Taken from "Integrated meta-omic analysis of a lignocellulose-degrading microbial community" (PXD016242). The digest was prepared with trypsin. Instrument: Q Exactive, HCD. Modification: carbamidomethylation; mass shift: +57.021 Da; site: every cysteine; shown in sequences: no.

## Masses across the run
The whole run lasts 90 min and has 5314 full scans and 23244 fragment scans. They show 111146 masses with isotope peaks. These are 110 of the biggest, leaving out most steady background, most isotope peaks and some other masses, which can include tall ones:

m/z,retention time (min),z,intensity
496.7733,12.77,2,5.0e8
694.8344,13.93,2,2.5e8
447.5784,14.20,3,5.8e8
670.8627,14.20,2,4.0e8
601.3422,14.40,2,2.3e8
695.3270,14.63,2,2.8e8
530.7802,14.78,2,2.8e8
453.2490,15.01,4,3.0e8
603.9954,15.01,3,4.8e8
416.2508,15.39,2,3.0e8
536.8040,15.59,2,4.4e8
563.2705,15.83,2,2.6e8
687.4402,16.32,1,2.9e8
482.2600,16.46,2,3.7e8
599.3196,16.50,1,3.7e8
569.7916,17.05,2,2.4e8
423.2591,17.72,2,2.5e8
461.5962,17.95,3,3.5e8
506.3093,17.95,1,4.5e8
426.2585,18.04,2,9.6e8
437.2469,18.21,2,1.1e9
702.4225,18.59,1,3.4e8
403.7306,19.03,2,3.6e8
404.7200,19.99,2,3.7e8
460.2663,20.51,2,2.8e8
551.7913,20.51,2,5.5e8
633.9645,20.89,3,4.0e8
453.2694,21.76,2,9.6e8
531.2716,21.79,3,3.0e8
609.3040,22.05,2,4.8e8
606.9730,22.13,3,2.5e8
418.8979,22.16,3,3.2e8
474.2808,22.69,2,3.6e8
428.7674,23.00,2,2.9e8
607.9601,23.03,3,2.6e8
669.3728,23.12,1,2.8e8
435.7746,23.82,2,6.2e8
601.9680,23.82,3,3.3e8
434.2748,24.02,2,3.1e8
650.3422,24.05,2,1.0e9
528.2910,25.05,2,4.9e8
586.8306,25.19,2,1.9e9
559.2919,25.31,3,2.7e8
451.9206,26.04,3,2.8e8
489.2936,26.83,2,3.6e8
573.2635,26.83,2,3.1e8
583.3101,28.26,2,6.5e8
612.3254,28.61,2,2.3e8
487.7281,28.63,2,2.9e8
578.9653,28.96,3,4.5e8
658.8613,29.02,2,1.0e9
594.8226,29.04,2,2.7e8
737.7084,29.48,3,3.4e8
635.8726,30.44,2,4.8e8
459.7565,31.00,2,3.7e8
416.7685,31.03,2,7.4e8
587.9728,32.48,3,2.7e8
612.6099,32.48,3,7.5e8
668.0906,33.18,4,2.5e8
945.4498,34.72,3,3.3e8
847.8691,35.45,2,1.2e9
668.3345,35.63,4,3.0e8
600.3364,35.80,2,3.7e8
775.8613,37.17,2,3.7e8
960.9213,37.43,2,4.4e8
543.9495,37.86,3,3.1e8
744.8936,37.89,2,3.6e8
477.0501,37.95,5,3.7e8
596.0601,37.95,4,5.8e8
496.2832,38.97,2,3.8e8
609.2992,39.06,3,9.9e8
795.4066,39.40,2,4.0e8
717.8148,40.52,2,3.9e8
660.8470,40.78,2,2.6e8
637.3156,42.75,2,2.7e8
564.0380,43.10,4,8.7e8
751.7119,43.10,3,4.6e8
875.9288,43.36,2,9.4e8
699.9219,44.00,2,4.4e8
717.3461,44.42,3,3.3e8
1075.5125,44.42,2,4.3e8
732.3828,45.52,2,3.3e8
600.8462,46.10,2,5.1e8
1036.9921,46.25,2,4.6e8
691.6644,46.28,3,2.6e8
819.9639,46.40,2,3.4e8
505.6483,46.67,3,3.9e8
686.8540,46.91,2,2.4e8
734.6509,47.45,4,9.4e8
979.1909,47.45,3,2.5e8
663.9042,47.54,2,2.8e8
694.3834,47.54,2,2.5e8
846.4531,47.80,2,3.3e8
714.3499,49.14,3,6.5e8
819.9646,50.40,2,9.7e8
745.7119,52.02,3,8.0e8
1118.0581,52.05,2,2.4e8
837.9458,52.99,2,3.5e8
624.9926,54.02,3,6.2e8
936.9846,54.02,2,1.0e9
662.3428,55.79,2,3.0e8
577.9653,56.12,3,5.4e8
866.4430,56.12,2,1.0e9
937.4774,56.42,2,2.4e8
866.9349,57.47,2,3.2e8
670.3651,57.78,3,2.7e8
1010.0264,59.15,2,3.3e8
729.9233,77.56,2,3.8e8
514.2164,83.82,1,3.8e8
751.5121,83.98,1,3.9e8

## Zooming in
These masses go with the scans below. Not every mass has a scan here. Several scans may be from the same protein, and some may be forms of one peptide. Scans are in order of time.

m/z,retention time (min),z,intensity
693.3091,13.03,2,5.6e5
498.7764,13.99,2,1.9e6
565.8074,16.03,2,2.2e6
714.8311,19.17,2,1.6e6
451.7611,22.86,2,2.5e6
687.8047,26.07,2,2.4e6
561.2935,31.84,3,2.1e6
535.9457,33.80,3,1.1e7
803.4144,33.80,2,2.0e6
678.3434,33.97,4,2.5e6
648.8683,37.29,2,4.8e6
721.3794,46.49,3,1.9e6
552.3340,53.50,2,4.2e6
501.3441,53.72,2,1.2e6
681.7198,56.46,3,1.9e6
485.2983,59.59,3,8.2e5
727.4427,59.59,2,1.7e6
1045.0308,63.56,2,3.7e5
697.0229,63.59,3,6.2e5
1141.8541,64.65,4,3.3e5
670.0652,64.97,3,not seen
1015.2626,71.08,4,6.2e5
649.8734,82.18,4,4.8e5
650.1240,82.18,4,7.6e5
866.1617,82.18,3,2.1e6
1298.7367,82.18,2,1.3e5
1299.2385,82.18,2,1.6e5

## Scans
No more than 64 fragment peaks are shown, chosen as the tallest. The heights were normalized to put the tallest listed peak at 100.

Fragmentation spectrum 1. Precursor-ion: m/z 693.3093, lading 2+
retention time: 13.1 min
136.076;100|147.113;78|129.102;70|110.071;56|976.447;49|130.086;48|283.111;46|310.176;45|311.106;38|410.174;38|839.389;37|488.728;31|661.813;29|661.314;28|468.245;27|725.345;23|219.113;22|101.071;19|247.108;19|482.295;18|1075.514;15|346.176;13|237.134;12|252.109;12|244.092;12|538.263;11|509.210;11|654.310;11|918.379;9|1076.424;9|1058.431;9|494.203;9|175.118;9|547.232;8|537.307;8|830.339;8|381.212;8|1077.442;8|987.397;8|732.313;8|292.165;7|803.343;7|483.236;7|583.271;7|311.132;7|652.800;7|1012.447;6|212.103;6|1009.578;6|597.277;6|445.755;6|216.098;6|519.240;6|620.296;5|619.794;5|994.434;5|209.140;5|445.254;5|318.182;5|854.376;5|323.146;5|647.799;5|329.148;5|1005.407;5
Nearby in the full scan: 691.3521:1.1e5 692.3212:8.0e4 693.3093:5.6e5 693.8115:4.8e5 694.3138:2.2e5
ID: M(ox)YVHNAADSAYK
Reliability: 0.90
Source protein: Chlor_Arch_YYY domain-containing protein (Cthe_1431, A3DFD3, Acetivibrio thermocellus)
Explained peaks: immonium H at 110.07, y1-H2O at 129.10, y1-NH3 at 130.09, immonium Y at 136.08, y1 at 147.11, int(VH-CO) at 209.14, int(VH) at 237.13, b2-CH4SO at 247.11, int(HN) at 252.11, a2 at 283.11, y2-H2O at 292.17, y2 at 310.18, b2 at 311.11, int(HNA) at 323.15, b3-CH4SO at 346.18, y3 at 381.21, b3 at 410.17, y4 at 468.25, b4-CH4SO at 483.24, y9^2+ at 488.73, b9-H2O^2+ at 494.20, a4 at 519.24, y10^2+ at 538.26, b4 at 547.23, y5 at 583.27, b5-CH4SO at 597.28, y11^2+ at 619.79, y11^2+ M+1 at 620.30, y6 at 654.31, prec-CH4SO^2+ at 661.31, prec-CH4SO^2+ M+1 at 661.81, y7 at 725.35, b6 at 732.31, b7 at 803.34, y8 at 839.39, b8-CH4SO at 854.38, b8 at 918.38, y9 at 976.45, b9-H2O at 987.40, b9 at 1005.41, b10-CH4SO at 1012.45, b10-H2O at 1058.43, y10 at 1075.51

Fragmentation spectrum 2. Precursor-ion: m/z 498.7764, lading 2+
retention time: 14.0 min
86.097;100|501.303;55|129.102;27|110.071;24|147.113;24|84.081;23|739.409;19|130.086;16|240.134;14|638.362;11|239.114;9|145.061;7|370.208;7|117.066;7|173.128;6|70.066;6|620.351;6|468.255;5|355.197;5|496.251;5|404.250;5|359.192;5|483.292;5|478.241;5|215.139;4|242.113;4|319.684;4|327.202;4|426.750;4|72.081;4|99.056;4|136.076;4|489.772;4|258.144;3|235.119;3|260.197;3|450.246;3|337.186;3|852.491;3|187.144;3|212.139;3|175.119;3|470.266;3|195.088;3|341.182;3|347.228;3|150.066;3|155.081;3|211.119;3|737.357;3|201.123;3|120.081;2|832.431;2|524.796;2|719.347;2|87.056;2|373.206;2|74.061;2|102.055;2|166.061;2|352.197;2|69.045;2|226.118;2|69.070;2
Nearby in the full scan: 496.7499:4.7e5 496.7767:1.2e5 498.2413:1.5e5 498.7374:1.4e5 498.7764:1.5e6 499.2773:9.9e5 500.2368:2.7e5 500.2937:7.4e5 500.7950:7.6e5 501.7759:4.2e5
ID: GSITHPGSLK
Reliability: 0.99
Source protein: Probable 3-isopropylmalate dehydratase large subunit (leuC, O27439, Methanothermobacter thermautotrophicus)
Explained peaks: immonium P at 70.07, immonium T at 74.06, immonium K-NH3 at 84.08, immonium L/I at 86.10, immonium H at 110.07, a2 at 117.07, y1-H2O at 129.10, y1-NH3 at 130.09, b2 at 145.06, y1 at 147.11, int(PG) at 155.08, int(SI-CO) at 173.13, int(IT-CO) at 187.14, int(SI) at 201.12, int(TH-CO) at 211.12, int(IT) at 215.14, int(HP) at 235.12, int(TH) at 239.11, b3-H2O at 240.13, int(PGS) at 242.11, b3 at 258.14, y2 at 260.20, y6^2+ at 319.68, b4-H2O at 341.18, y3 at 347.23, int(ITH) at 352.20, int(PGSL) at 355.20, b4 at 359.19, y7^2+ at 370.21, y4 at 404.25, y8^2+ at 426.75, a5 at 468.26, y9^2+ at 470.27, b5-H2O at 478.24, y5-H2O at 483.29, prec-H2O^2+ at 489.77, b5 at 496.25, y5 at 501.30, y6-H2O at 620.35, y6 at 638.36, b8-H2O at 719.35, b8 at 737.36, y7 at 739.41, b9-H2O at 832.43, y8 at 852.49

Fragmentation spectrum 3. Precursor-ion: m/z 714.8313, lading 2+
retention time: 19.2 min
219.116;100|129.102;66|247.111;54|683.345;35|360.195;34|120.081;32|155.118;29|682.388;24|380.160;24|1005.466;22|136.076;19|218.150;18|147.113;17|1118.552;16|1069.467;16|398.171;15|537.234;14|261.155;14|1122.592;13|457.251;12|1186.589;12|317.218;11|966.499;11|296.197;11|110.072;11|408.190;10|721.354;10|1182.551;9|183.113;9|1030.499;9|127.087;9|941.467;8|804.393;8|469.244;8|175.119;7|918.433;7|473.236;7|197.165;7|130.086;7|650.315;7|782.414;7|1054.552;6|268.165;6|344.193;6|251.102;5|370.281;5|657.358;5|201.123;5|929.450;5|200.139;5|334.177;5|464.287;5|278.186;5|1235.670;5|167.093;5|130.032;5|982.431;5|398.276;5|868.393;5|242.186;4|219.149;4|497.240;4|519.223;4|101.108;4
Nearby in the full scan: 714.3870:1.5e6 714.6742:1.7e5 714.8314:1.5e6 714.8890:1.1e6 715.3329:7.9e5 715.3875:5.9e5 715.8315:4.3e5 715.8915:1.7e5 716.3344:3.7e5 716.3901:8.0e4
ID: M(ox)VLSNM(diox)AIEMGGK
Reliability: 0.45
Other candidates: M(ox)VLSNMAIEM(diox)GGK, probability 0.40
Source protein: Probable 3-isopropylmalate dehydratase large subunit (leuC, O27439, Methanothermobacter thermautotrophicus)
Explained peaks for the leading candidate: immonium K at 101.11, y1-H2O at 129.10, y1-NH3 at 130.09, y1 at 147.11, b2-CH4SO at 183.11, a2 at 219.12, b2 at 247.11, y3 at 261.16, b3-CH4SO at 296.20, b3 at 360.20, y8 at 868.39, y9 at 982.43, y10 at 1069.47, y11 at 1182.55

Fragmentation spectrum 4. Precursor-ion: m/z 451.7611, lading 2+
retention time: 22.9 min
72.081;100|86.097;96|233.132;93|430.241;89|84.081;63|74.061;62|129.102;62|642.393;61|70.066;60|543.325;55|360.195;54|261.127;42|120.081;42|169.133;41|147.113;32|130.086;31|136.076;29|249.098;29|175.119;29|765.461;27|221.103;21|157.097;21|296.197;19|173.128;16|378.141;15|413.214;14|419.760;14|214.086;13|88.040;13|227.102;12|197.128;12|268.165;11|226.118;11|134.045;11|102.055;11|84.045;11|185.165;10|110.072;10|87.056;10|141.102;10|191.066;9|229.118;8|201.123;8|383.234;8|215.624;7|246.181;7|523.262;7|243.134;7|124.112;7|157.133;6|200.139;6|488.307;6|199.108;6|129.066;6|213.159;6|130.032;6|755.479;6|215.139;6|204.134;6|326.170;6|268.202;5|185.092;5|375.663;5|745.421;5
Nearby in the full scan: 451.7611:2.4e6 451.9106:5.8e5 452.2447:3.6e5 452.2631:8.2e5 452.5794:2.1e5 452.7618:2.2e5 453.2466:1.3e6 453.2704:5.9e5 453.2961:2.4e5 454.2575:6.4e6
ID: M(ox)LVIPASR
Reliability: 0.99
Source protein: Probable 3-isopropylmalate dehydratase large subunit (leuC, O27439, Methanothermobacter thermautotrophicus)
Explained peaks: immonium P at 70.07, immonium V at 72.08, immonium L/I at 86.10, y1 at 175.12, int(LV-CO) at 185.17, b2-CH4SO at 197.13, int(LV) at 213.16, y4^2+ at 215.62, a2 at 233.13, b2 at 261.13, b3-CH4SO at 296.20, b3 at 360.20, y4-NH3 at 413.21, prec-CH4SO^2+ at 419.76, y4 at 430.24, y5 at 543.33, y6 at 642.39, y7 at 755.48

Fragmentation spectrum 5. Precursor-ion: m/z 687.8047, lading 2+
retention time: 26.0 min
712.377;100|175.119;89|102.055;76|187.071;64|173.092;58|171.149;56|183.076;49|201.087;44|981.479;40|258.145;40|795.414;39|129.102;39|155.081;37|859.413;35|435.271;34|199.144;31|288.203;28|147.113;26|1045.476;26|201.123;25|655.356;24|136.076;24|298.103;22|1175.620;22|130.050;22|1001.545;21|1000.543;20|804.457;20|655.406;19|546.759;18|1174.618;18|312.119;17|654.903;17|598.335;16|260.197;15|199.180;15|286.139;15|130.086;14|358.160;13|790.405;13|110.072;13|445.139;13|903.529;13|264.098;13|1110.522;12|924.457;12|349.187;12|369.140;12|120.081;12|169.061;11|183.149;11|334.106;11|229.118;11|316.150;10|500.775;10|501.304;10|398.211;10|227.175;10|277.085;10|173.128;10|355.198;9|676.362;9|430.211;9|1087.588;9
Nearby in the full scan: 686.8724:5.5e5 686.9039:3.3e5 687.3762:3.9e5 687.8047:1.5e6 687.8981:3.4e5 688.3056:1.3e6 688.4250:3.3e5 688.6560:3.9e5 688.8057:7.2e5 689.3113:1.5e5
ID: EAEGEM(ox)GGYFIR
Reliability: 0.99
Source protein: Iron-sulfur cluster assembly SufBD family protein MTH_1150 (MTH_1150, O27218, Methanothermobacter thermautotrophicus)
Explained peaks: a1 at 102.06, immonium F at 120.08, immonium Y at 136.08, int(EG-H2O) at 169.06, a2 at 173.09, y1 at 175.12, b2-H2O at 183.08, int(EG) at 187.07, b2 at 201.09, int(EM(ox)) at 277.09, y2 at 288.20, b3-H2O at 312.12, int(GEM(ox)) at 334.11, b4-H2O at 369.14, y7-CH4SO^2+ at 398.21, y7^2+ at 430.21, y3 at 435.27, y4 at 598.34, y5 at 655.36, y6 at 712.38, y7-CH4SO at 795.41, y7 at 859.41, y8-CH4SO at 924.46, y9-CH4SO at 981.48, y9 at 1045.48, y10-CH4SO at 1110.52

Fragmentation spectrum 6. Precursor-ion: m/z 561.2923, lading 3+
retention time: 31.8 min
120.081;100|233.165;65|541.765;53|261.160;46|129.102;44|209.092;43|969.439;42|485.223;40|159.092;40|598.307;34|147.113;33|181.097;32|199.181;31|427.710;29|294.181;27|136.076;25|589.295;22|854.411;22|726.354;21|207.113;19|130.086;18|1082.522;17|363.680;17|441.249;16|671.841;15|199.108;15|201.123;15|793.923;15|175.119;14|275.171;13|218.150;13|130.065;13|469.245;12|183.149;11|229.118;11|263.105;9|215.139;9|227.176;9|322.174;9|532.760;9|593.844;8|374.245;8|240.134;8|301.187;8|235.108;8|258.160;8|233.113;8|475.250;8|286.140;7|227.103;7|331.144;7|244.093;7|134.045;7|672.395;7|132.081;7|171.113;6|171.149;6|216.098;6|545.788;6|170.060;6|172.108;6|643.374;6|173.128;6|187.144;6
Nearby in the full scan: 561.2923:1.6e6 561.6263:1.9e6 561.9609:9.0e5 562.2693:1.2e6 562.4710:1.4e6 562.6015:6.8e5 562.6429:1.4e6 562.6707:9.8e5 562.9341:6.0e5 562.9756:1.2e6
ID: EPIFLIDGAHNAEGAK
Reliability: 0.99
Source protein: Dihydrofolate synthase/folylpolyglutamate synthase (Cthe_1384, A3DF87, Acetivibrio thermocellus)
Explained peaks: immonium F at 120.08, y1-H2O at 129.10, y1-NH3 at 130.09, y1 at 147.11, a2 at 199.11, int(LI-CO) at 199.18, y2-NH3 at 201.12, b2-H2O at 209.09, y2 at 218.15, b2 at 227.10, int(LI) at 227.18, int(ID) at 229.12, int(IF-CO) at 233.17, int(DGA) at 244.09, int(IF) at 261.16, y3 at 275.17, int(IDG) at 286.14, b3-H2O at 322.17, y7^2+ at 363.68, int(IFL) at 374.25, y9^2+ at 427.71, b4-H2O at 469.25, y5 at 475.25, y10^2+ at 485.22, y11-H2O^2+ at 532.76, y11^2+ at 541.77, y6 at 589.30, y12^2+ at 598.31, y13^2+ at 671.84, y7 at 726.35, y9 at 854.41, y10 at 969.44, y11 at 1082.52

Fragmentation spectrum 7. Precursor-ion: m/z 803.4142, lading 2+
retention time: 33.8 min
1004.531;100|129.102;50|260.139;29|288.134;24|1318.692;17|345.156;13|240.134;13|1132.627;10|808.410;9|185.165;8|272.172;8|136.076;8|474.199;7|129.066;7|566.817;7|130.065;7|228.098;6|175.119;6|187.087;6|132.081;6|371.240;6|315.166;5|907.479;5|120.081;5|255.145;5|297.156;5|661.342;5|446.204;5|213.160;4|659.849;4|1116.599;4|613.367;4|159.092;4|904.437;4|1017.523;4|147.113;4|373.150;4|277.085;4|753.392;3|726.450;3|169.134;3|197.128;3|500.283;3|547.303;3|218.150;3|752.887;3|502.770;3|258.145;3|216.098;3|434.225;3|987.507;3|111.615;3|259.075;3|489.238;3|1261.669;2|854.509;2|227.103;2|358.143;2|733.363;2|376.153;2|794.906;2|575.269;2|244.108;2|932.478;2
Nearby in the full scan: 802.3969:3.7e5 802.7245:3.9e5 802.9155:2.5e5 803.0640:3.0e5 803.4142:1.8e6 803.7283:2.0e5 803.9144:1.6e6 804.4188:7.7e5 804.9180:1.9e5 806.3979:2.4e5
ID: LVEM(ox)VLNNEITDAK as its M+1 isotope
Reliability: 0.90
Source protein: NUDIX hydrolase (Cthe_0674, A3DD80, Acetivibrio thermocellus)
Explained peaks: y1-H2O at 129.10, y1 at 147.11, a2 at 185.17, b2 at 213.16, y2 at 218.15, y3-H2O at 315.17, y4 at 434.23, b4 at 489.24, y8 at 904.44, y9 at 1017.52, y10 at 1116.60

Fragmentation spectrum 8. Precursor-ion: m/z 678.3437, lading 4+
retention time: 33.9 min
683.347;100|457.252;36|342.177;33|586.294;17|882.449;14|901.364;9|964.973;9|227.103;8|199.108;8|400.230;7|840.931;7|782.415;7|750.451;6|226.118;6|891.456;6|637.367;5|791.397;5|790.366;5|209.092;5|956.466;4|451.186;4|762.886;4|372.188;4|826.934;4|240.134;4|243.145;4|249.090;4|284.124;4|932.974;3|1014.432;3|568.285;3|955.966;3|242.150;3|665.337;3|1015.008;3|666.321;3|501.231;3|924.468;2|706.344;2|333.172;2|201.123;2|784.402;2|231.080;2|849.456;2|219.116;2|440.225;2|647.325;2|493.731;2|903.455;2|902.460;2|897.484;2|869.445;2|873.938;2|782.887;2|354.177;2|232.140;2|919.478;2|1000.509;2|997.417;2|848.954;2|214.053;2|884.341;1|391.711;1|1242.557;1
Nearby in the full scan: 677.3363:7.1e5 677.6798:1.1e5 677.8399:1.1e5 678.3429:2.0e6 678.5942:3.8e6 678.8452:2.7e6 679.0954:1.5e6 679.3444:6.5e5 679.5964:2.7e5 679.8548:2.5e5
ID: no peptide assigned

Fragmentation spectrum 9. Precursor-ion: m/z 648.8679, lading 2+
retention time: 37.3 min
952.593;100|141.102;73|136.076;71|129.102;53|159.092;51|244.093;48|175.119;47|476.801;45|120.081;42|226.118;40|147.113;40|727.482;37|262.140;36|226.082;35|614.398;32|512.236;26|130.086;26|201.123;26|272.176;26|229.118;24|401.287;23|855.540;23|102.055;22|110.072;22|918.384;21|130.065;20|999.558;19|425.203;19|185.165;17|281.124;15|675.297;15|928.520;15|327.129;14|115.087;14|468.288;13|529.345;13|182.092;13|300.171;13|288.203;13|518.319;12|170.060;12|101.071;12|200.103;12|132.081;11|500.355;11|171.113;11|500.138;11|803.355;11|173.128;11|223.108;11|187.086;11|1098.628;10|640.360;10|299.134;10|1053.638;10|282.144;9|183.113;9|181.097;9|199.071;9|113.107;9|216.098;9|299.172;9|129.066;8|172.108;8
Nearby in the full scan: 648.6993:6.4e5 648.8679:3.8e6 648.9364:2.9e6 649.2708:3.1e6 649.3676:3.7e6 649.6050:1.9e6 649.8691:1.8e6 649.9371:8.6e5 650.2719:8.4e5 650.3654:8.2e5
ID: ENTPQLNVLIR
Reliability: 0.99
Source protein: Coenzyme F420:L-glutamate ligase-like domain-containing protein (TEPIRE1_2374, F4LRY9, Tepidanaerobacter acetatoxydans)
Explained peaks: immonium Q at 101.07, a1 at 102.06, y1 at 175.12, a2 at 216.10, b2-H2O at 226.08, b2 at 244.09, y2 at 288.20, b3-H2O at 327.13, y3 at 401.29, y8-NH3^2+ at 468.29, y8^2+ at 476.80, y4 at 500.36, y9-H2O^2+ at 518.32, y5 at 614.40, prec-NH3^2+ at 640.36, y6 at 727.48, y7 at 855.54, y8 at 952.59, y9 at 1053.64

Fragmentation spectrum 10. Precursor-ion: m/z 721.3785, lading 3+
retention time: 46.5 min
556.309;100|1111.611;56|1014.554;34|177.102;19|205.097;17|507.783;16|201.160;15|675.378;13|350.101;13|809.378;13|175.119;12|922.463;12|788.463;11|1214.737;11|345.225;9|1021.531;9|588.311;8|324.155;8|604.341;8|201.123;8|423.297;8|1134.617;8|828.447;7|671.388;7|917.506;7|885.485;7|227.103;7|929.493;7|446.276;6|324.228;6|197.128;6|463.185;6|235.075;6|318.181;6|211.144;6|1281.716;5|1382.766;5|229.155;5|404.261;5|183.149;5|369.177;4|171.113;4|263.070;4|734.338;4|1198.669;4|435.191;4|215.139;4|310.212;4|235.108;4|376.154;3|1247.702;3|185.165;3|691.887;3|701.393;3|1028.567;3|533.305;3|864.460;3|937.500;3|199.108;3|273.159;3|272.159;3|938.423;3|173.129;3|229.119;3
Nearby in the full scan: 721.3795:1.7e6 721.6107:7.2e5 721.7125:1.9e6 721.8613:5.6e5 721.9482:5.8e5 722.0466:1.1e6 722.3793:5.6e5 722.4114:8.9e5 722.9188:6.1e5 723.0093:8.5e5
ID: GFLSM(ox)DITGLPPELAAETKR
Reliability: 0.99
Source protein: Iron-sulfur cluster assembly SufBD family protein MTH_1150 (MTH_1150, O27218, Methanothermobacter thermautotrophicus)
Explained peaks: int(GL) at 171.11, int(LS-CO) at 173.13, y1 at 175.12, a2 at 177.10, int(LP-CO) at 183.15, int(IT-H2O) at 197.13, int(PE-CO) at 199.11, int(LS) at 201.12, b2 at 205.10, int(LP) at 211.14, int(IT) at 215.14, int(PE) at 227.10, int(DI) at 229.12, int(SM(ox)) at 235.08, int(M(ox)D) at 263.07, int(ITG) at 272.16, b3 at 318.18, int(PPE) at 324.16, int(SM(ox)D) at 350.10, int(M(ox)DI) at 376.15, y3 at 404.26, int(LSM(ox)D) at 463.19, y9^2+ at 507.78, y4 at 533.31, y10^2+ at 556.31, y5 at 604.34, y6 at 675.38, y13^2+ at 691.89, y7 at 788.46, y8 at 917.51, b9 at 938.42, y9 at 1014.55, y10 at 1111.61, y12 at 1281.72, y13 at 1382.77

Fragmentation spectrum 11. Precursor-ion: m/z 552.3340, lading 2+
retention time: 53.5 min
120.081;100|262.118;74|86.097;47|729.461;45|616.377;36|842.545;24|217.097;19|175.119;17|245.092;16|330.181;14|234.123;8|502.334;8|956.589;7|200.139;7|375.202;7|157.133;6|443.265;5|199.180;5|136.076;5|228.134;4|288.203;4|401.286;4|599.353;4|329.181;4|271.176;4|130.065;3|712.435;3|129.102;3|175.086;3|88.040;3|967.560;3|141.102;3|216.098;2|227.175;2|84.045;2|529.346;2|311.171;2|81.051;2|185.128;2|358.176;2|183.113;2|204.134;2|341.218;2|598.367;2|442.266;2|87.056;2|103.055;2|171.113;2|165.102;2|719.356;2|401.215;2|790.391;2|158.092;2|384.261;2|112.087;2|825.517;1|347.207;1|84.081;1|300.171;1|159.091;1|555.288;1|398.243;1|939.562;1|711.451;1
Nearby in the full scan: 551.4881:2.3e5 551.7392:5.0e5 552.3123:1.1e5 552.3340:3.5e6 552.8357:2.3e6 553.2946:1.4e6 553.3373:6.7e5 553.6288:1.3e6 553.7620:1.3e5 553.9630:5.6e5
ID: FNILNTILR
Reliability: 0.99
Source protein: Chlor_Arch_YYY domain-containing protein (Cthe_1431, A3DFD3, Acetivibrio thermocellus)
Explained peaks: immonium L/I at 86.10, immonium N at 87.06, immonium R-NH3 at 112.09, immonium F at 120.08, y1-NH3 at 158.09, y1 at 175.12, int(IL-CO) at 199.18, int(NI-CO) at 200.14, int(NT) at 216.10, int(IL) at 227.18, int(NI) at 228.13, a2 at 234.12, b2-NH3 at 245.09, b2 at 262.12, y2-NH3 at 271.18, y2 at 288.20, int(LNT-H2O) at 311.17, int(LNT) at 329.18, int(NIL) at 341.22, a3 at 347.21, b3-NH3 at 358.18, b3 at 375.20, y3-NH3 at 384.26, y3 at 401.29, int(ILNT) at 442.27, y4 at 502.33, y5-H2O at 598.37, y5-NH3 at 599.35, y5 at 616.38, y6-H2O at 711.45, y6-NH3 at 712.44, y6 at 729.46, y7-NH3 at 825.52, y7 at 842.55, y8-NH3 at 939.56, y8 at 956.59

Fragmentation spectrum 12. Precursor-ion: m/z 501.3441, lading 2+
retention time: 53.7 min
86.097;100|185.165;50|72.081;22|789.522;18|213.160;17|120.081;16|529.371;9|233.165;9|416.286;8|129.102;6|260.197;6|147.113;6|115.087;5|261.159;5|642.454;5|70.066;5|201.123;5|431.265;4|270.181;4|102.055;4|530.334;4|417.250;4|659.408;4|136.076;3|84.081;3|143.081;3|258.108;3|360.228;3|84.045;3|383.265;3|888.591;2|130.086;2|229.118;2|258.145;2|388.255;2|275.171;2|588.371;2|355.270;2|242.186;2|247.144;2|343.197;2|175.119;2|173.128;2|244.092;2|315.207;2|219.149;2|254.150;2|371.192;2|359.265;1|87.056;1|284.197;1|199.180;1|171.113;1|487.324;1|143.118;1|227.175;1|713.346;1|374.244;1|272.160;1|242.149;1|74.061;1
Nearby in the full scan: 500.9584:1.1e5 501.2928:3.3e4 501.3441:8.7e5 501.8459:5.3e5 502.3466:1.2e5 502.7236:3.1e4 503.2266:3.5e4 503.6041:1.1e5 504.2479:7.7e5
ID: IVFIIGVLK
Reliability: 0.99
Source protein: Dihydrofolate synthase/folylpolyglutamate synthase (Cthe_1384, A3DF87, Acetivibrio thermocellus)
Explained peaks: immonium V at 72.08, immonium K-NH3 at 84.08, immonium L/I at 86.10, immonium F at 120.08, y1-H2O at 129.10, y1-NH3 at 130.09, int(IG-CO) at 143.12, y1 at 147.11, int(IG) at 171.11, a2 at 185.17, int(II-CO) at 199.18, b2 at 213.16, int(VF-CO) at 219.15, int(II) at 227.18, int(FI-CO) at 233.17, y2-H2O at 242.19, int(VF) at 247.14, y2 at 260.20, int(FI) at 261.16, int(IGV) at 270.18, int(IIG) at 284.20, y3 at 359.27, b3 at 360.23, int(FII) at 374.24, int(IIGV) at 383.27, y4 at 416.29, int(FIIG) at 431.27, y5 at 529.37, y6 at 642.45, y7 at 789.52, y8 at 888.59

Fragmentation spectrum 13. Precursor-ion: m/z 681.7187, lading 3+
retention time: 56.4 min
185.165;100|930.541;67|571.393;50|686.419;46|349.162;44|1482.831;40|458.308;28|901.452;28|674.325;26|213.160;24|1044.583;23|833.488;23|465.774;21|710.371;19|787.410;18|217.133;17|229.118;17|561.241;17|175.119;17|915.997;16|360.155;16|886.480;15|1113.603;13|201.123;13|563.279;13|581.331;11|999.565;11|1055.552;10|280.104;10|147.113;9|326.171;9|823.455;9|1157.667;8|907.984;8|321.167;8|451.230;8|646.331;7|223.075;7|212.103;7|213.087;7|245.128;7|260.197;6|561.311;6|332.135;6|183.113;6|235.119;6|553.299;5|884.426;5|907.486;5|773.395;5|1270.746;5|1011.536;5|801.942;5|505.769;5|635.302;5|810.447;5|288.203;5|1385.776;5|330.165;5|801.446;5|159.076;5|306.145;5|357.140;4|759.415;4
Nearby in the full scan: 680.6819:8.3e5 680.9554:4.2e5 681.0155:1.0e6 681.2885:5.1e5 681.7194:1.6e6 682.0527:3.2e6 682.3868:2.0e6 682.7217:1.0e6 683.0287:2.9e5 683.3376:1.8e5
ID: VIPNHPDIINPFDLGLIR
Reliability: 0.99
Source protein: Alpha-glucan phosphorylase (Cthe_0357, A3DCB6, Acetivibrio thermocellus)
Explained peaks: y1 at 175.12, a2 at 185.17, int(DI-CO) at 201.12, int(PN) at 212.10, int(PD) at 213.09, b2 at 213.16, int(PF-CO) at 217.13, int(DI) at 229.12, int(HP) at 235.12, int(PF) at 245.13, y2 at 288.20, int(PDI) at 326.17, int(PNH) at 349.16, int(PFD) at 360.16, y4 at 458.31, y8^2+ at 465.77, int(PDIIN) at 553.30, int(PNHPD) at 561.24, b5 at 561.31, y5 at 571.39, int(PNHPDI) at 674.33, y6 at 686.42, b7 at 773.40, y14-H2O^2+ at 801.45, y14-NH3^2+ at 801.94, y14^2+ at 810.45, y7 at 833.49, b8 at 886.48, y16-NH3^2+ at 907.49, y16-NH3^2+ M+1 at 907.98, y16^2+ at 916.00, y8 at 930.54, b9 at 999.57, y9 at 1044.58, b10 at 1113.60, y10 at 1157.67, y11 at 1270.75, y12 at 1385.78, y13 at 1482.83

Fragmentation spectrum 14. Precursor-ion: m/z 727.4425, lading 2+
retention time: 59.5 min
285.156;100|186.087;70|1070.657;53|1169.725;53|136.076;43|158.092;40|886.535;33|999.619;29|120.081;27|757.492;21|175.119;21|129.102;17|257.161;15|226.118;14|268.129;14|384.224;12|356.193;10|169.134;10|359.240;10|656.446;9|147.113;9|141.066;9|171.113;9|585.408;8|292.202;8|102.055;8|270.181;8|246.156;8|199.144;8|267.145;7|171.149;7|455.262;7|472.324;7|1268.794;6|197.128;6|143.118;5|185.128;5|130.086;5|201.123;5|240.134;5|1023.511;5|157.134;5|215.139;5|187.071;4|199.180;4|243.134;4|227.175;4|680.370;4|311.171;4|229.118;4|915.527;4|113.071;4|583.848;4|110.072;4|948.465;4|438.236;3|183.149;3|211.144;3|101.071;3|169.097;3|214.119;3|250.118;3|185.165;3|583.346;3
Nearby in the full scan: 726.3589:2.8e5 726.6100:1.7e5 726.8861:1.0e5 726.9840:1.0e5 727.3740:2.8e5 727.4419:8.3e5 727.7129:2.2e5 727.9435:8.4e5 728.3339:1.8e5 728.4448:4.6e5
ID: NAVVALETALILAR
Reliability: 0.99
Source protein: Dihydrofolate synthase/folylpolyglutamate synthase (Cthe_1384, A3DF87, Acetivibrio thermocellus)
Explained peaks: immonium E at 102.06, int(AV-CO) at 143.12, int(AL-CO) at 157.13, a2 at 158.09, int(AV) at 171.11, int(VV-CO) at 171.15, y1 at 175.12, int(AL) at 185.13, b2 at 186.09, int(VV) at 199.14, int(LI-CO) at 199.18, int(LE-CO) at 215.14, int(LI) at 227.18, int(LE) at 243.13, y2 at 246.16, a3 at 257.16, b3-H2O at 267.15, b3-NH3 at 268.13, int(AVV) at 270.18, b3 at 285.16, y3 at 359.24, b4 at 384.22, b5-NH3 at 438.24, b5 at 455.26, y4 at 472.32, y5 at 585.41, y6 at 656.45, y7 at 757.49, y8 at 886.54, y9 at 999.62, y10 at 1070.66, y11 at 1169.73, y12 at 1268.79

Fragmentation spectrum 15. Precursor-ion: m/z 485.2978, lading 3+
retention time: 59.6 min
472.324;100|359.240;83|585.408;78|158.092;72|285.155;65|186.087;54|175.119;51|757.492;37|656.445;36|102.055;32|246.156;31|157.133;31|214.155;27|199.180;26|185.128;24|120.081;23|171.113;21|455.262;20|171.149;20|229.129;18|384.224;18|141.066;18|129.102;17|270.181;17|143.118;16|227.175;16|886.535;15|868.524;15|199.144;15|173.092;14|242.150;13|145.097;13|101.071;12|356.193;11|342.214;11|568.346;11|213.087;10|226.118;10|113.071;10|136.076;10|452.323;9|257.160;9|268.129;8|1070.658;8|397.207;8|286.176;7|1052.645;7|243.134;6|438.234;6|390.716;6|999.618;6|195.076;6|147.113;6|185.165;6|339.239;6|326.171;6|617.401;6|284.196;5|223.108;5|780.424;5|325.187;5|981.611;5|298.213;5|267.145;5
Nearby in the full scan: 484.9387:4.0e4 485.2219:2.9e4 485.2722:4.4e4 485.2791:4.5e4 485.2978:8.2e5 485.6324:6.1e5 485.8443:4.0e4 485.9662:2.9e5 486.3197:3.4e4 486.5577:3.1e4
The same neutral mass as scan 14, in a different charge state and at about the same time. Recurring here: that scan's y3, y4, y5, y6, y7, y8, y9 and y10.
ID: NAVVALETALILAR
Reliability: 0.99
Source protein: Dihydrofolate synthase/folylpolyglutamate synthase (Cthe_1384, A3DF87, Acetivibrio thermocellus)
Explained peaks: immonium E at 102.06, int(AV-CO) at 143.12, int(TA-CO) at 145.10, int(AL-CO) at 157.13, a2 at 158.09, int(AV) at 171.11, int(VV-CO) at 171.15, int(TA) at 173.09, y1 at 175.12, int(AL) at 185.13, b2 at 186.09, int(VV) at 199.14, int(LI-CO) at 199.18, int(LI) at 227.18, y2-NH3 at 229.13, int(LE) at 243.13, y2 at 246.16, a3 at 257.16, b3-H2O at 267.15, b3-NH3 at 268.13, int(AVV) at 270.18, int(VAL) at 284.20, b3 at 285.16, int(TAL) at 286.18, int(ALI) at 298.21, y3-NH3 at 342.21, y3 at 359.24, b4 at 384.22, b5-NH3 at 438.23, b5 at 455.26, y4 at 472.32, b6 at 568.35, y5 at 585.41, y6 at 656.45, y7 at 757.49, b8-H2O at 780.42, y8-H2O at 868.52, y8 at 886.54, y9-H2O at 981.61, y9 at 999.62, y10-H2O at 1052.65, y10 at 1070.66

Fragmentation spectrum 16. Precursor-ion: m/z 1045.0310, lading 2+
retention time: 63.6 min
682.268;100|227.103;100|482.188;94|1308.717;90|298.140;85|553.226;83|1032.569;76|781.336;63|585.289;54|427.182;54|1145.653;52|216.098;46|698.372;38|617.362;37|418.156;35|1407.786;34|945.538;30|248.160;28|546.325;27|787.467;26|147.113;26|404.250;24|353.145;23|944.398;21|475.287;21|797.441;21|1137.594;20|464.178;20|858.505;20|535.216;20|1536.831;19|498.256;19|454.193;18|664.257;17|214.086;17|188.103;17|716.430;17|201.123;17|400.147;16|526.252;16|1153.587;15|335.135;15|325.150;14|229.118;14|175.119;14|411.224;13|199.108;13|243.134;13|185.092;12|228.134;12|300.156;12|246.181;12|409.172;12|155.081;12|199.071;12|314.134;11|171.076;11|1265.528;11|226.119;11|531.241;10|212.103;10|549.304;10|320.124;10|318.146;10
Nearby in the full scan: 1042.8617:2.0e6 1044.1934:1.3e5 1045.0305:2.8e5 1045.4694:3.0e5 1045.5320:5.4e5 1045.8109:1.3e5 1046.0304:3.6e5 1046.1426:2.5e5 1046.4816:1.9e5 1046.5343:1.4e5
ID: (pyro)-QGSPEAEVYLSSAAVAAASAVK
Reliability: 0.99
Source protein: Probable 3-isopropylmalate dehydratase large subunit (leuC, O27439, Methanothermobacter thermautotrophicus)
Explained peaks: y1 at 147.11, int(SP) at 185.09, int(PE-CO) at 199.11, int(LS) at 201.12, int(PE) at 227.10, int(EV) at 229.12, y2 at 246.18, int(PEA) at 298.14, int(AEV) at 300.16, int(SPE) at 314.13, a4 at 325.15, b4-H2O at 335.14, b4 at 353.15, y4 at 404.25, int(PEAE) at 427.18, a5 at 454.19, b5-H2O at 464.18, y5 at 475.29, b5 at 482.19, int(PEAEV) at 526.25, b6-H2O at 535.22, y6 at 546.33, b6 at 553.23, y7 at 617.36, b7-H2O at 664.26, b7 at 682.27, y8 at 716.43, b8 at 781.34, y9 at 787.47, y10 at 858.51, b9 at 944.40, y11 at 945.54, y12 at 1032.57, y13 at 1145.65, y14 at 1308.72, y15 at 1407.79, y16 at 1536.83

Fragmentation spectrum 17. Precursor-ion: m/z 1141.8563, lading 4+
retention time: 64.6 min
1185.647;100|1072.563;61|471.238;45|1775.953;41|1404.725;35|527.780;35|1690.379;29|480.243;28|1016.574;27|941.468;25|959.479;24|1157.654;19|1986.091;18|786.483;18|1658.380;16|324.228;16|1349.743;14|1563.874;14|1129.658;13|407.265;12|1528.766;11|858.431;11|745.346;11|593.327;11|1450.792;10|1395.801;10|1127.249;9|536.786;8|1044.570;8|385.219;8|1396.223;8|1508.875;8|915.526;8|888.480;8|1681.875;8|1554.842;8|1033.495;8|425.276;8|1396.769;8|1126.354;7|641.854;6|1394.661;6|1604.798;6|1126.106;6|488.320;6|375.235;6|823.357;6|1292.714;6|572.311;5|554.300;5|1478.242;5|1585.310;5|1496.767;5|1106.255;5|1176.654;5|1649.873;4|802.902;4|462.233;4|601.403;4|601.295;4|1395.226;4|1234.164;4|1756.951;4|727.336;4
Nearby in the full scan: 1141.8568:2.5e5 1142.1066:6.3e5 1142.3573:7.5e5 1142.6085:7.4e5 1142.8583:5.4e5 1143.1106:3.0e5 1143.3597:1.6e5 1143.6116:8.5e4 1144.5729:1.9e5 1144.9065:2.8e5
ID: not identified

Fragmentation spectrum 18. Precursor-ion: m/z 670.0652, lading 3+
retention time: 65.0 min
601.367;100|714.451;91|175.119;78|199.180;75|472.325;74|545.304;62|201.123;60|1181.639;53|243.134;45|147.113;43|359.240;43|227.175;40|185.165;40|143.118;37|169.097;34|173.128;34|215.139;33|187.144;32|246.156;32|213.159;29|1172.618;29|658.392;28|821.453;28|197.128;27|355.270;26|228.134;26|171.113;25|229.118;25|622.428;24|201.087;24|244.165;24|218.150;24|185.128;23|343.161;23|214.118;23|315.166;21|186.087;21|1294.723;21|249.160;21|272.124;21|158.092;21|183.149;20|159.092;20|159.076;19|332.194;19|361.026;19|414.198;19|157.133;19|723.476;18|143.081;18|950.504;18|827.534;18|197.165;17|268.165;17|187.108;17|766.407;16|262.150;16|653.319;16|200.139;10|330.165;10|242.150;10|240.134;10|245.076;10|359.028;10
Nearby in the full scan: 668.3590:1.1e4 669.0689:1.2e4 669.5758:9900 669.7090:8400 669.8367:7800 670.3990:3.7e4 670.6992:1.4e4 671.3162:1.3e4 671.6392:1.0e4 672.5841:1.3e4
ID: KLLPAVTIDDDLLELIAR
Reliability: 0.99
Source protein: Cobalt chelatase (DNK57_08365, A0A842YPA4, Methanothermobacter thermautotrophicus)
Explained peaks: y1-NH3 at 158.09, y1 at 175.12, b4-NH3^2+ at 218.15, y2 at 246.16, int(PAV) at 268.17, int(TID) at 330.17, b3 at 355.27, y3 at 359.24, y4 at 472.33, y5 at 601.37, b6 at 622.43, y6 at 714.45, b7 at 723.48, y7 at 827.53, y10 at 1172.62, b11 at 1181.64, b12 at 1294.72

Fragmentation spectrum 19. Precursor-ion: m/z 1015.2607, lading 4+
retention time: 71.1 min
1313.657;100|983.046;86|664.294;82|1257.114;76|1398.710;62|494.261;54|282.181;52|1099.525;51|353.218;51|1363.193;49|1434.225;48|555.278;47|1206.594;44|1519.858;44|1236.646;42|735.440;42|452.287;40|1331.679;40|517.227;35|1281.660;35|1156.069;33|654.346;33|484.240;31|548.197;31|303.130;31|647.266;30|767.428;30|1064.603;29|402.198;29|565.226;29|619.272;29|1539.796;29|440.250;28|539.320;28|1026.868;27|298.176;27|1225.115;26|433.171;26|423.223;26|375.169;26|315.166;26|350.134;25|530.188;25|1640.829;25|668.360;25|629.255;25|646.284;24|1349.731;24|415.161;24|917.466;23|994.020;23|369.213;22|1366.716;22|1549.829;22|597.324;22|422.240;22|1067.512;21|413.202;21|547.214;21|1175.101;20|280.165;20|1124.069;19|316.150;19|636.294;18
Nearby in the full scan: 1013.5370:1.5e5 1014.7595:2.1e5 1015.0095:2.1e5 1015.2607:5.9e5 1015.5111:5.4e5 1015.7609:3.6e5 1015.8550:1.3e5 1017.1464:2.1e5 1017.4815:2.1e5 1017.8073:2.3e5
ID: FDSTNVIDSPLAAVITTISYDHM(ox)AQLGDTLDKIAFEK as its M+2 isotope
Reliability: 0.85
Source protein: Dihydrofolate synthase/folylpolyglutamate synthase (Cthe_1384, A3DF87, Acetivibrio thermocellus)
Explained peaks: int(SPL-H2O) at 280.17, int(PLA) at 282.18, int(SPL) at 298.18, int(STN) at 303.13, int(TNV) at 315.17, int(IDS) at 316.15, b3 at 350.13, int(PLAA) at 353.22, int(SPLA) at 369.21, int(STNV) at 402.20, int(IDSP) at 413.20, y3 at 423.22, b4-H2O at 433.17, int(PLAAV) at 452.29, y4 at 494.26, b5-H2O at 547.21, b5-NH3 at 548.20, b5 at 565.23, a6 at 636.29, b6-H2O at 646.28, b6-NH3 at 647.27, b6 at 664.29, y6 at 735.44, y9 at 1064.60, y19^2+ at 1099.53, y20-CH4SO^2+ at 1124.07, y20^2+ at 1156.07, y21^2+ at 1206.59, y22-CH4SO^2+ at 1225.12, y11 at 1236.65, y22^2+ at 1257.11, y23-CH4SO^2+ at 1281.66, y23^2+ at 1313.66, y12 at 1349.73, y24^2+ at 1363.19, y25-CH4SO^2+ at 1366.72, y25^2+ at 1398.71, y26^2+ at 1434.23

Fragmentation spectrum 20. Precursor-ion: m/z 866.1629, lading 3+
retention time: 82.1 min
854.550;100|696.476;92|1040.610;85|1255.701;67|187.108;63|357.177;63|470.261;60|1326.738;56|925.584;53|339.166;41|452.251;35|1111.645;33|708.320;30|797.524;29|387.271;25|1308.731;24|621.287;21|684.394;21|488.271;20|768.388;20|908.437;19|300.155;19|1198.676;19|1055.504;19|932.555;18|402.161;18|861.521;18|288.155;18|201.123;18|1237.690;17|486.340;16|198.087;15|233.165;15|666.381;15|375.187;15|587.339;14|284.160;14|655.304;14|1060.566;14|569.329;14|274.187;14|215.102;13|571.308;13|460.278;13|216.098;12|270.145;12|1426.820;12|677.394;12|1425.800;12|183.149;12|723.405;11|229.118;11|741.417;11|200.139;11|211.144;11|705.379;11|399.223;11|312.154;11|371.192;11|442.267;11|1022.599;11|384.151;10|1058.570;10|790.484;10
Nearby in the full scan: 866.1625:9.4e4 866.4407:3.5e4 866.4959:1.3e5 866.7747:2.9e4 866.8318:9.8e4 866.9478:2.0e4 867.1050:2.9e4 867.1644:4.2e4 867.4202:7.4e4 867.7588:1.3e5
ID: SVTSIVATLADLVAGSADAGTPIVLVR
Reliability: 0.99
Source protein: Coenzyme F420:L-glutamate ligase-like domain-containing protein (TEPIRE1_2374, F4LRY9, Tepidanaerobacter acetatoxydans)
Explained peaks: int(PI-CO) at 183.15, b2 at 187.11, int(AGS-H2O) at 198.09, int(VT) at 201.12, int(PI) at 211.14, int(AGS) at 216.10, int(DL) at 229.12, b3-H2O at 270.15, y2 at 274.19, b3 at 288.16, int(LAD) at 300.16, b4-H2O at 357.18, b4 at 375.19, y3 at 387.27, int(ADLV) at 399.22, a5 at 460.28, b5-H2O at 470.26, y4 at 486.34, b5 at 488.27, b6-H2O at 569.33, b6 at 587.34, y6 at 696.48, b8-H2O at 741.42, y7 at 797.52, y8 at 854.55, y9 at 925.58, y10-H2O at 1022.60, y10 at 1040.61, b11 at 1058.57, y11 at 1111.65, y12 at 1198.68, y13-H2O at 1237.69, y13 at 1255.70, y14-H2O at 1308.73, y14 at 1326.74, y15 at 1425.80

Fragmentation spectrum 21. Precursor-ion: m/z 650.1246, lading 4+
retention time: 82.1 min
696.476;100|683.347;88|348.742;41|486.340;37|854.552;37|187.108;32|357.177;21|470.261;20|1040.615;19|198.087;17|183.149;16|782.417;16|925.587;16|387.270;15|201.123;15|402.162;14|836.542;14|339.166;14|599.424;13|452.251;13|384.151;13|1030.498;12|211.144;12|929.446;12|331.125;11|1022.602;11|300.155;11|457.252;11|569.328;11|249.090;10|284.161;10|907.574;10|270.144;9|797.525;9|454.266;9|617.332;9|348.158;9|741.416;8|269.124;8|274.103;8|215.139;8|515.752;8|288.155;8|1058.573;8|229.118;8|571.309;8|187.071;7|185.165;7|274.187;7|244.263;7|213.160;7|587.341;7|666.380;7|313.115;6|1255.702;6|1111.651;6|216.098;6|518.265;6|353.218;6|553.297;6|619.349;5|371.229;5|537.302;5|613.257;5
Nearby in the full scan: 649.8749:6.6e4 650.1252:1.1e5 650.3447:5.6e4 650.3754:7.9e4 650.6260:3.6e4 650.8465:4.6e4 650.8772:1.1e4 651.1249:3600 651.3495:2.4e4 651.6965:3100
ID: SVTSIVATLADLVAGSADAGTPIVLVR as its M+1 isotope
Reliability: 0.99
Source protein: Coenzyme F420:L-glutamate ligase-like domain-containing protein (TEPIRE1_2374, F4LRY9, Tepidanaerobacter acetatoxydans)
Explained peaks: int(PI-CO) at 183.15, int(IV-CO) at 185.17, int(AD) at 187.07, b2 at 187.11, int(AGS-H2O) at 198.09, int(VT) at 201.12, int(PI) at 211.14, int(IV) at 213.16, int(TL) at 215.14, int(AGS) at 216.10, int(DL) at 229.12, b3-H2O at 270.14, int(SAD) at 274.10, y2 at 274.19, b3 at 288.16, int(LAD) at 300.16, int(GSAD) at 331.13, y6^2+ at 348.74, b4-H2O at 357.18, int(SIVA) at 371.23, y3 at 387.27, b5-H2O at 470.26, y4 at 486.34, b6-H2O at 569.33, b6 at 587.34, y5 at 599.42, y13-H2O^2+ at 619.35, y6 at 696.48, b8-H2O at 741.42, y7 at 797.53, y8-H2O at 836.54, y8 at 854.55, y9-H2O at 907.57, y9 at 925.59, y10-H2O at 1022.60, y10 at 1040.62, b11 at 1058.57, y11 at 1111.65, y13 at 1255.70

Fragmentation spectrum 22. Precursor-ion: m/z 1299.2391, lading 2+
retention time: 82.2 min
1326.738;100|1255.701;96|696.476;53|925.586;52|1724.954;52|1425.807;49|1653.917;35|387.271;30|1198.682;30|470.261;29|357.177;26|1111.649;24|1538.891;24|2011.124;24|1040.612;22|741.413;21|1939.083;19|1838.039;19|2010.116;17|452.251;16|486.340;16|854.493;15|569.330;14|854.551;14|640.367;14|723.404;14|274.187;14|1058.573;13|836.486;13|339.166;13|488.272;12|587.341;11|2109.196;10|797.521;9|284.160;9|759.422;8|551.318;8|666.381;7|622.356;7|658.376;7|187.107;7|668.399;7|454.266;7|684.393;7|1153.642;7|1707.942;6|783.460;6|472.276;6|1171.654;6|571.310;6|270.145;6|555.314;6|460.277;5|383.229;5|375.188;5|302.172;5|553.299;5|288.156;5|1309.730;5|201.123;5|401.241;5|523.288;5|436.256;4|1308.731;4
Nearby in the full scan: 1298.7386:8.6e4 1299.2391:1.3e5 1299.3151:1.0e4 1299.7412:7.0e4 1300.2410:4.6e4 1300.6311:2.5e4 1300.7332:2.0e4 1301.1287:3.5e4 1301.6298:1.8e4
ID: SVTSIVATLADLVAGSADAGTPIVLVR as its M+1 isotope
Reliability: 0.99
Source protein: Coenzyme F420:L-glutamate ligase-like domain-containing protein (TEPIRE1_2374, F4LRY9, Tepidanaerobacter acetatoxydans)
Explained peaks: b2 at 187.11, int(VT) at 201.12, b3-H2O at 270.15, y2 at 274.19, int(TSI-H2O) at 284.16, b3 at 288.16, int(TSI) at 302.17, b4-H2O at 357.18, b4 at 375.19, y3 at 387.27, int(VTSI) at 401.24, a5 at 460.28, b5-H2O at 470.26, y4 at 486.34, b5 at 488.27, b6-H2O at 569.33, b6 at 587.34, b7-H2O at 640.37, b7 at 658.38, y6 at 696.48, b8-H2O at 741.41, b8 at 759.42, y7 at 797.52, b9-H2O at 854.49, y8 at 854.55, y9 at 925.59, y10 at 1040.61, b11 at 1058.57, y11 at 1111.65, b12-H2O at 1153.64, b12 at 1171.65, y12 at 1198.68, y13 at 1255.70, y14-H2O at 1308.73, y14-H2O M+1 at 1309.73, y14 at 1326.74, y15 at 1425.81, y16 at 1538.89, y17 at 1653.92, y18-NH3 at 1707.94, y18 at 1724.95, y19 at 1838.04, y20 at 1939.08, y21 at 2010.12, y21 M+1 at 2011.12, y22 at 2109.20

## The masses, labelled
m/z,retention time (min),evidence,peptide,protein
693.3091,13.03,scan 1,M(ox)YVHNAADSAYK,Chlor_Arch_YYY domain-containing protein (A3DFD3)
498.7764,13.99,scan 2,GSITHPGSLK,leuC
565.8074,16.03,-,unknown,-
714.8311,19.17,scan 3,M(ox)VLSNM(diox)AIEMGGK (site uncertain),leuC
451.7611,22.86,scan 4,M(ox)LVIPASR,leuC
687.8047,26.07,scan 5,EAEGEM(ox)GGYFIR,MTH_1150
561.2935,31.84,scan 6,EPIFLIDGAHNAEGAK,Dihydrofolate synthase/folylpolyglutamate synthase (A3DF87)
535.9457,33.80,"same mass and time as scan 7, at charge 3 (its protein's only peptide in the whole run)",LVEM(ox)VLNNEITDAK as its M+1 isotope,NUDIX hydrolase (A3DD80) (rests on one peptide)
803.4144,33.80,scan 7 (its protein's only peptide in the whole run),LVEM(ox)VLNNEITDAK as its M+1 isotope,NUDIX hydrolase (A3DD80) (rests on one peptide)
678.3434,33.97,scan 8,unknown,-
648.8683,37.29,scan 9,ENTPQLNVLIR,Coenzyme F420:L-glutamate ligase-like domain-containing protein (F4LRY9)
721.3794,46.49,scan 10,GFLSM(ox)DITGLPPELAAETKR,MTH_1150
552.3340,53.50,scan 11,FNILNTILR,Chlor_Arch_YYY domain-containing protein (A3DFD3)
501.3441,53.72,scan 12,IVFIIGVLK,Dihydrofolate synthase/folylpolyglutamate synthase (A3DF87)
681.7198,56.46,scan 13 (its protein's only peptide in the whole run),VIPNHPDIINPFDLGLIR,Alpha-glucan phosphorylase (A3DCB6) (rests on one peptide)
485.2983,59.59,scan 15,NAVVALETALILAR,Dihydrofolate synthase/folylpolyglutamate synthase (A3DF87)
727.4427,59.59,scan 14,NAVVALETALILAR,Dihydrofolate synthase/folylpolyglutamate synthase (A3DF87)
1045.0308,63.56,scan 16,(pyro)-QGSPEAEVYLSSAAVAAASAVK,leuC
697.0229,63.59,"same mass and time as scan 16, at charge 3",(pyro)-QGSPEAEVYLSSAAVAAASAVK,leuC
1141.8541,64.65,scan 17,unknown,-
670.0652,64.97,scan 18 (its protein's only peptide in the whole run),KLLPAVTIDDDLLELIAR,Cobalt chelatase (A0A842YPA4) (rests on one peptide)
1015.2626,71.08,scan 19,FDSTNVIDSPLAAVITTISYDHM(ox)AQLGDTLDKIAFEK as its M+2 isotope,Dihydrofolate synthase/folylpolyglutamate synthase (A3DF87)
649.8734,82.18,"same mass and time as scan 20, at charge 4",SVTSIVATLADLVAGSADAGTPIVLVR,Coenzyme F420:L-glutamate ligase-like domain-containing protein (F4LRY9)
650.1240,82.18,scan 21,SVTSIVATLADLVAGSADAGTPIVLVR as its M+1 isotope,Coenzyme F420:L-glutamate ligase-like domain-containing protein (F4LRY9)
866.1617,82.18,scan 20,SVTSIVATLADLVAGSADAGTPIVLVR,Coenzyme F420:L-glutamate ligase-like domain-containing protein (F4LRY9)
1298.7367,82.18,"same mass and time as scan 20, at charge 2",SVTSIVATLADLVAGSADAGTPIVLVR,Coenzyme F420:L-glutamate ligase-like domain-containing protein (F4LRY9)
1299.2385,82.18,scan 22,SVTSIVATLADLVAGSADAGTPIVLVR as its M+1 isotope,Coenzyme F420:L-glutamate ligase-like domain-containing protein (F4LRY9)

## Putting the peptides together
- Scans 1 and 11: 2 peptides of Chlor_Arch_YYY domain-containing protein (Cthe_1431, A3DFD3, Acetivibrio thermocellus). These scans cover residues 569-580 and 585-593 of its 651 residues.
- Scans 2, 3, 4 and 16: 4 peptides of Probable 3-isopropylmalate dehydratase large subunit (leuC, O27439, Methanothermobacter thermautotrophicus). These scans cover residues 211-223, 325-332 and 388-419 of its 419 residues.
- Scans 5 and 10: 2 peptides of Iron-sulfur cluster assembly SufBD family protein MTH_1150 (MTH_1150, O27218, Methanothermobacter thermautotrophicus). These scans cover residues 124-135 and 382-401 of its 410 residues.
- Scans 6, 12, 14, 15 and 19: 4 peptides of Dihydrofolate synthase/folylpolyglutamate synthase (Cthe_1384, A3DF87, Acetivibrio thermocellus). These scans cover residues 149-185, 259-272, 302-317 and 332-340 of its 428 residues.
- Scans 9, 20, 21 and 22: 2 peptides of Coenzyme F420:L-glutamate ligase-like domain-containing protein (TEPIRE1_2374, F4LRY9, Tepidanaerobacter acetatoxydans). These scans cover residues 149-159 and 481-507 of its 515 residues.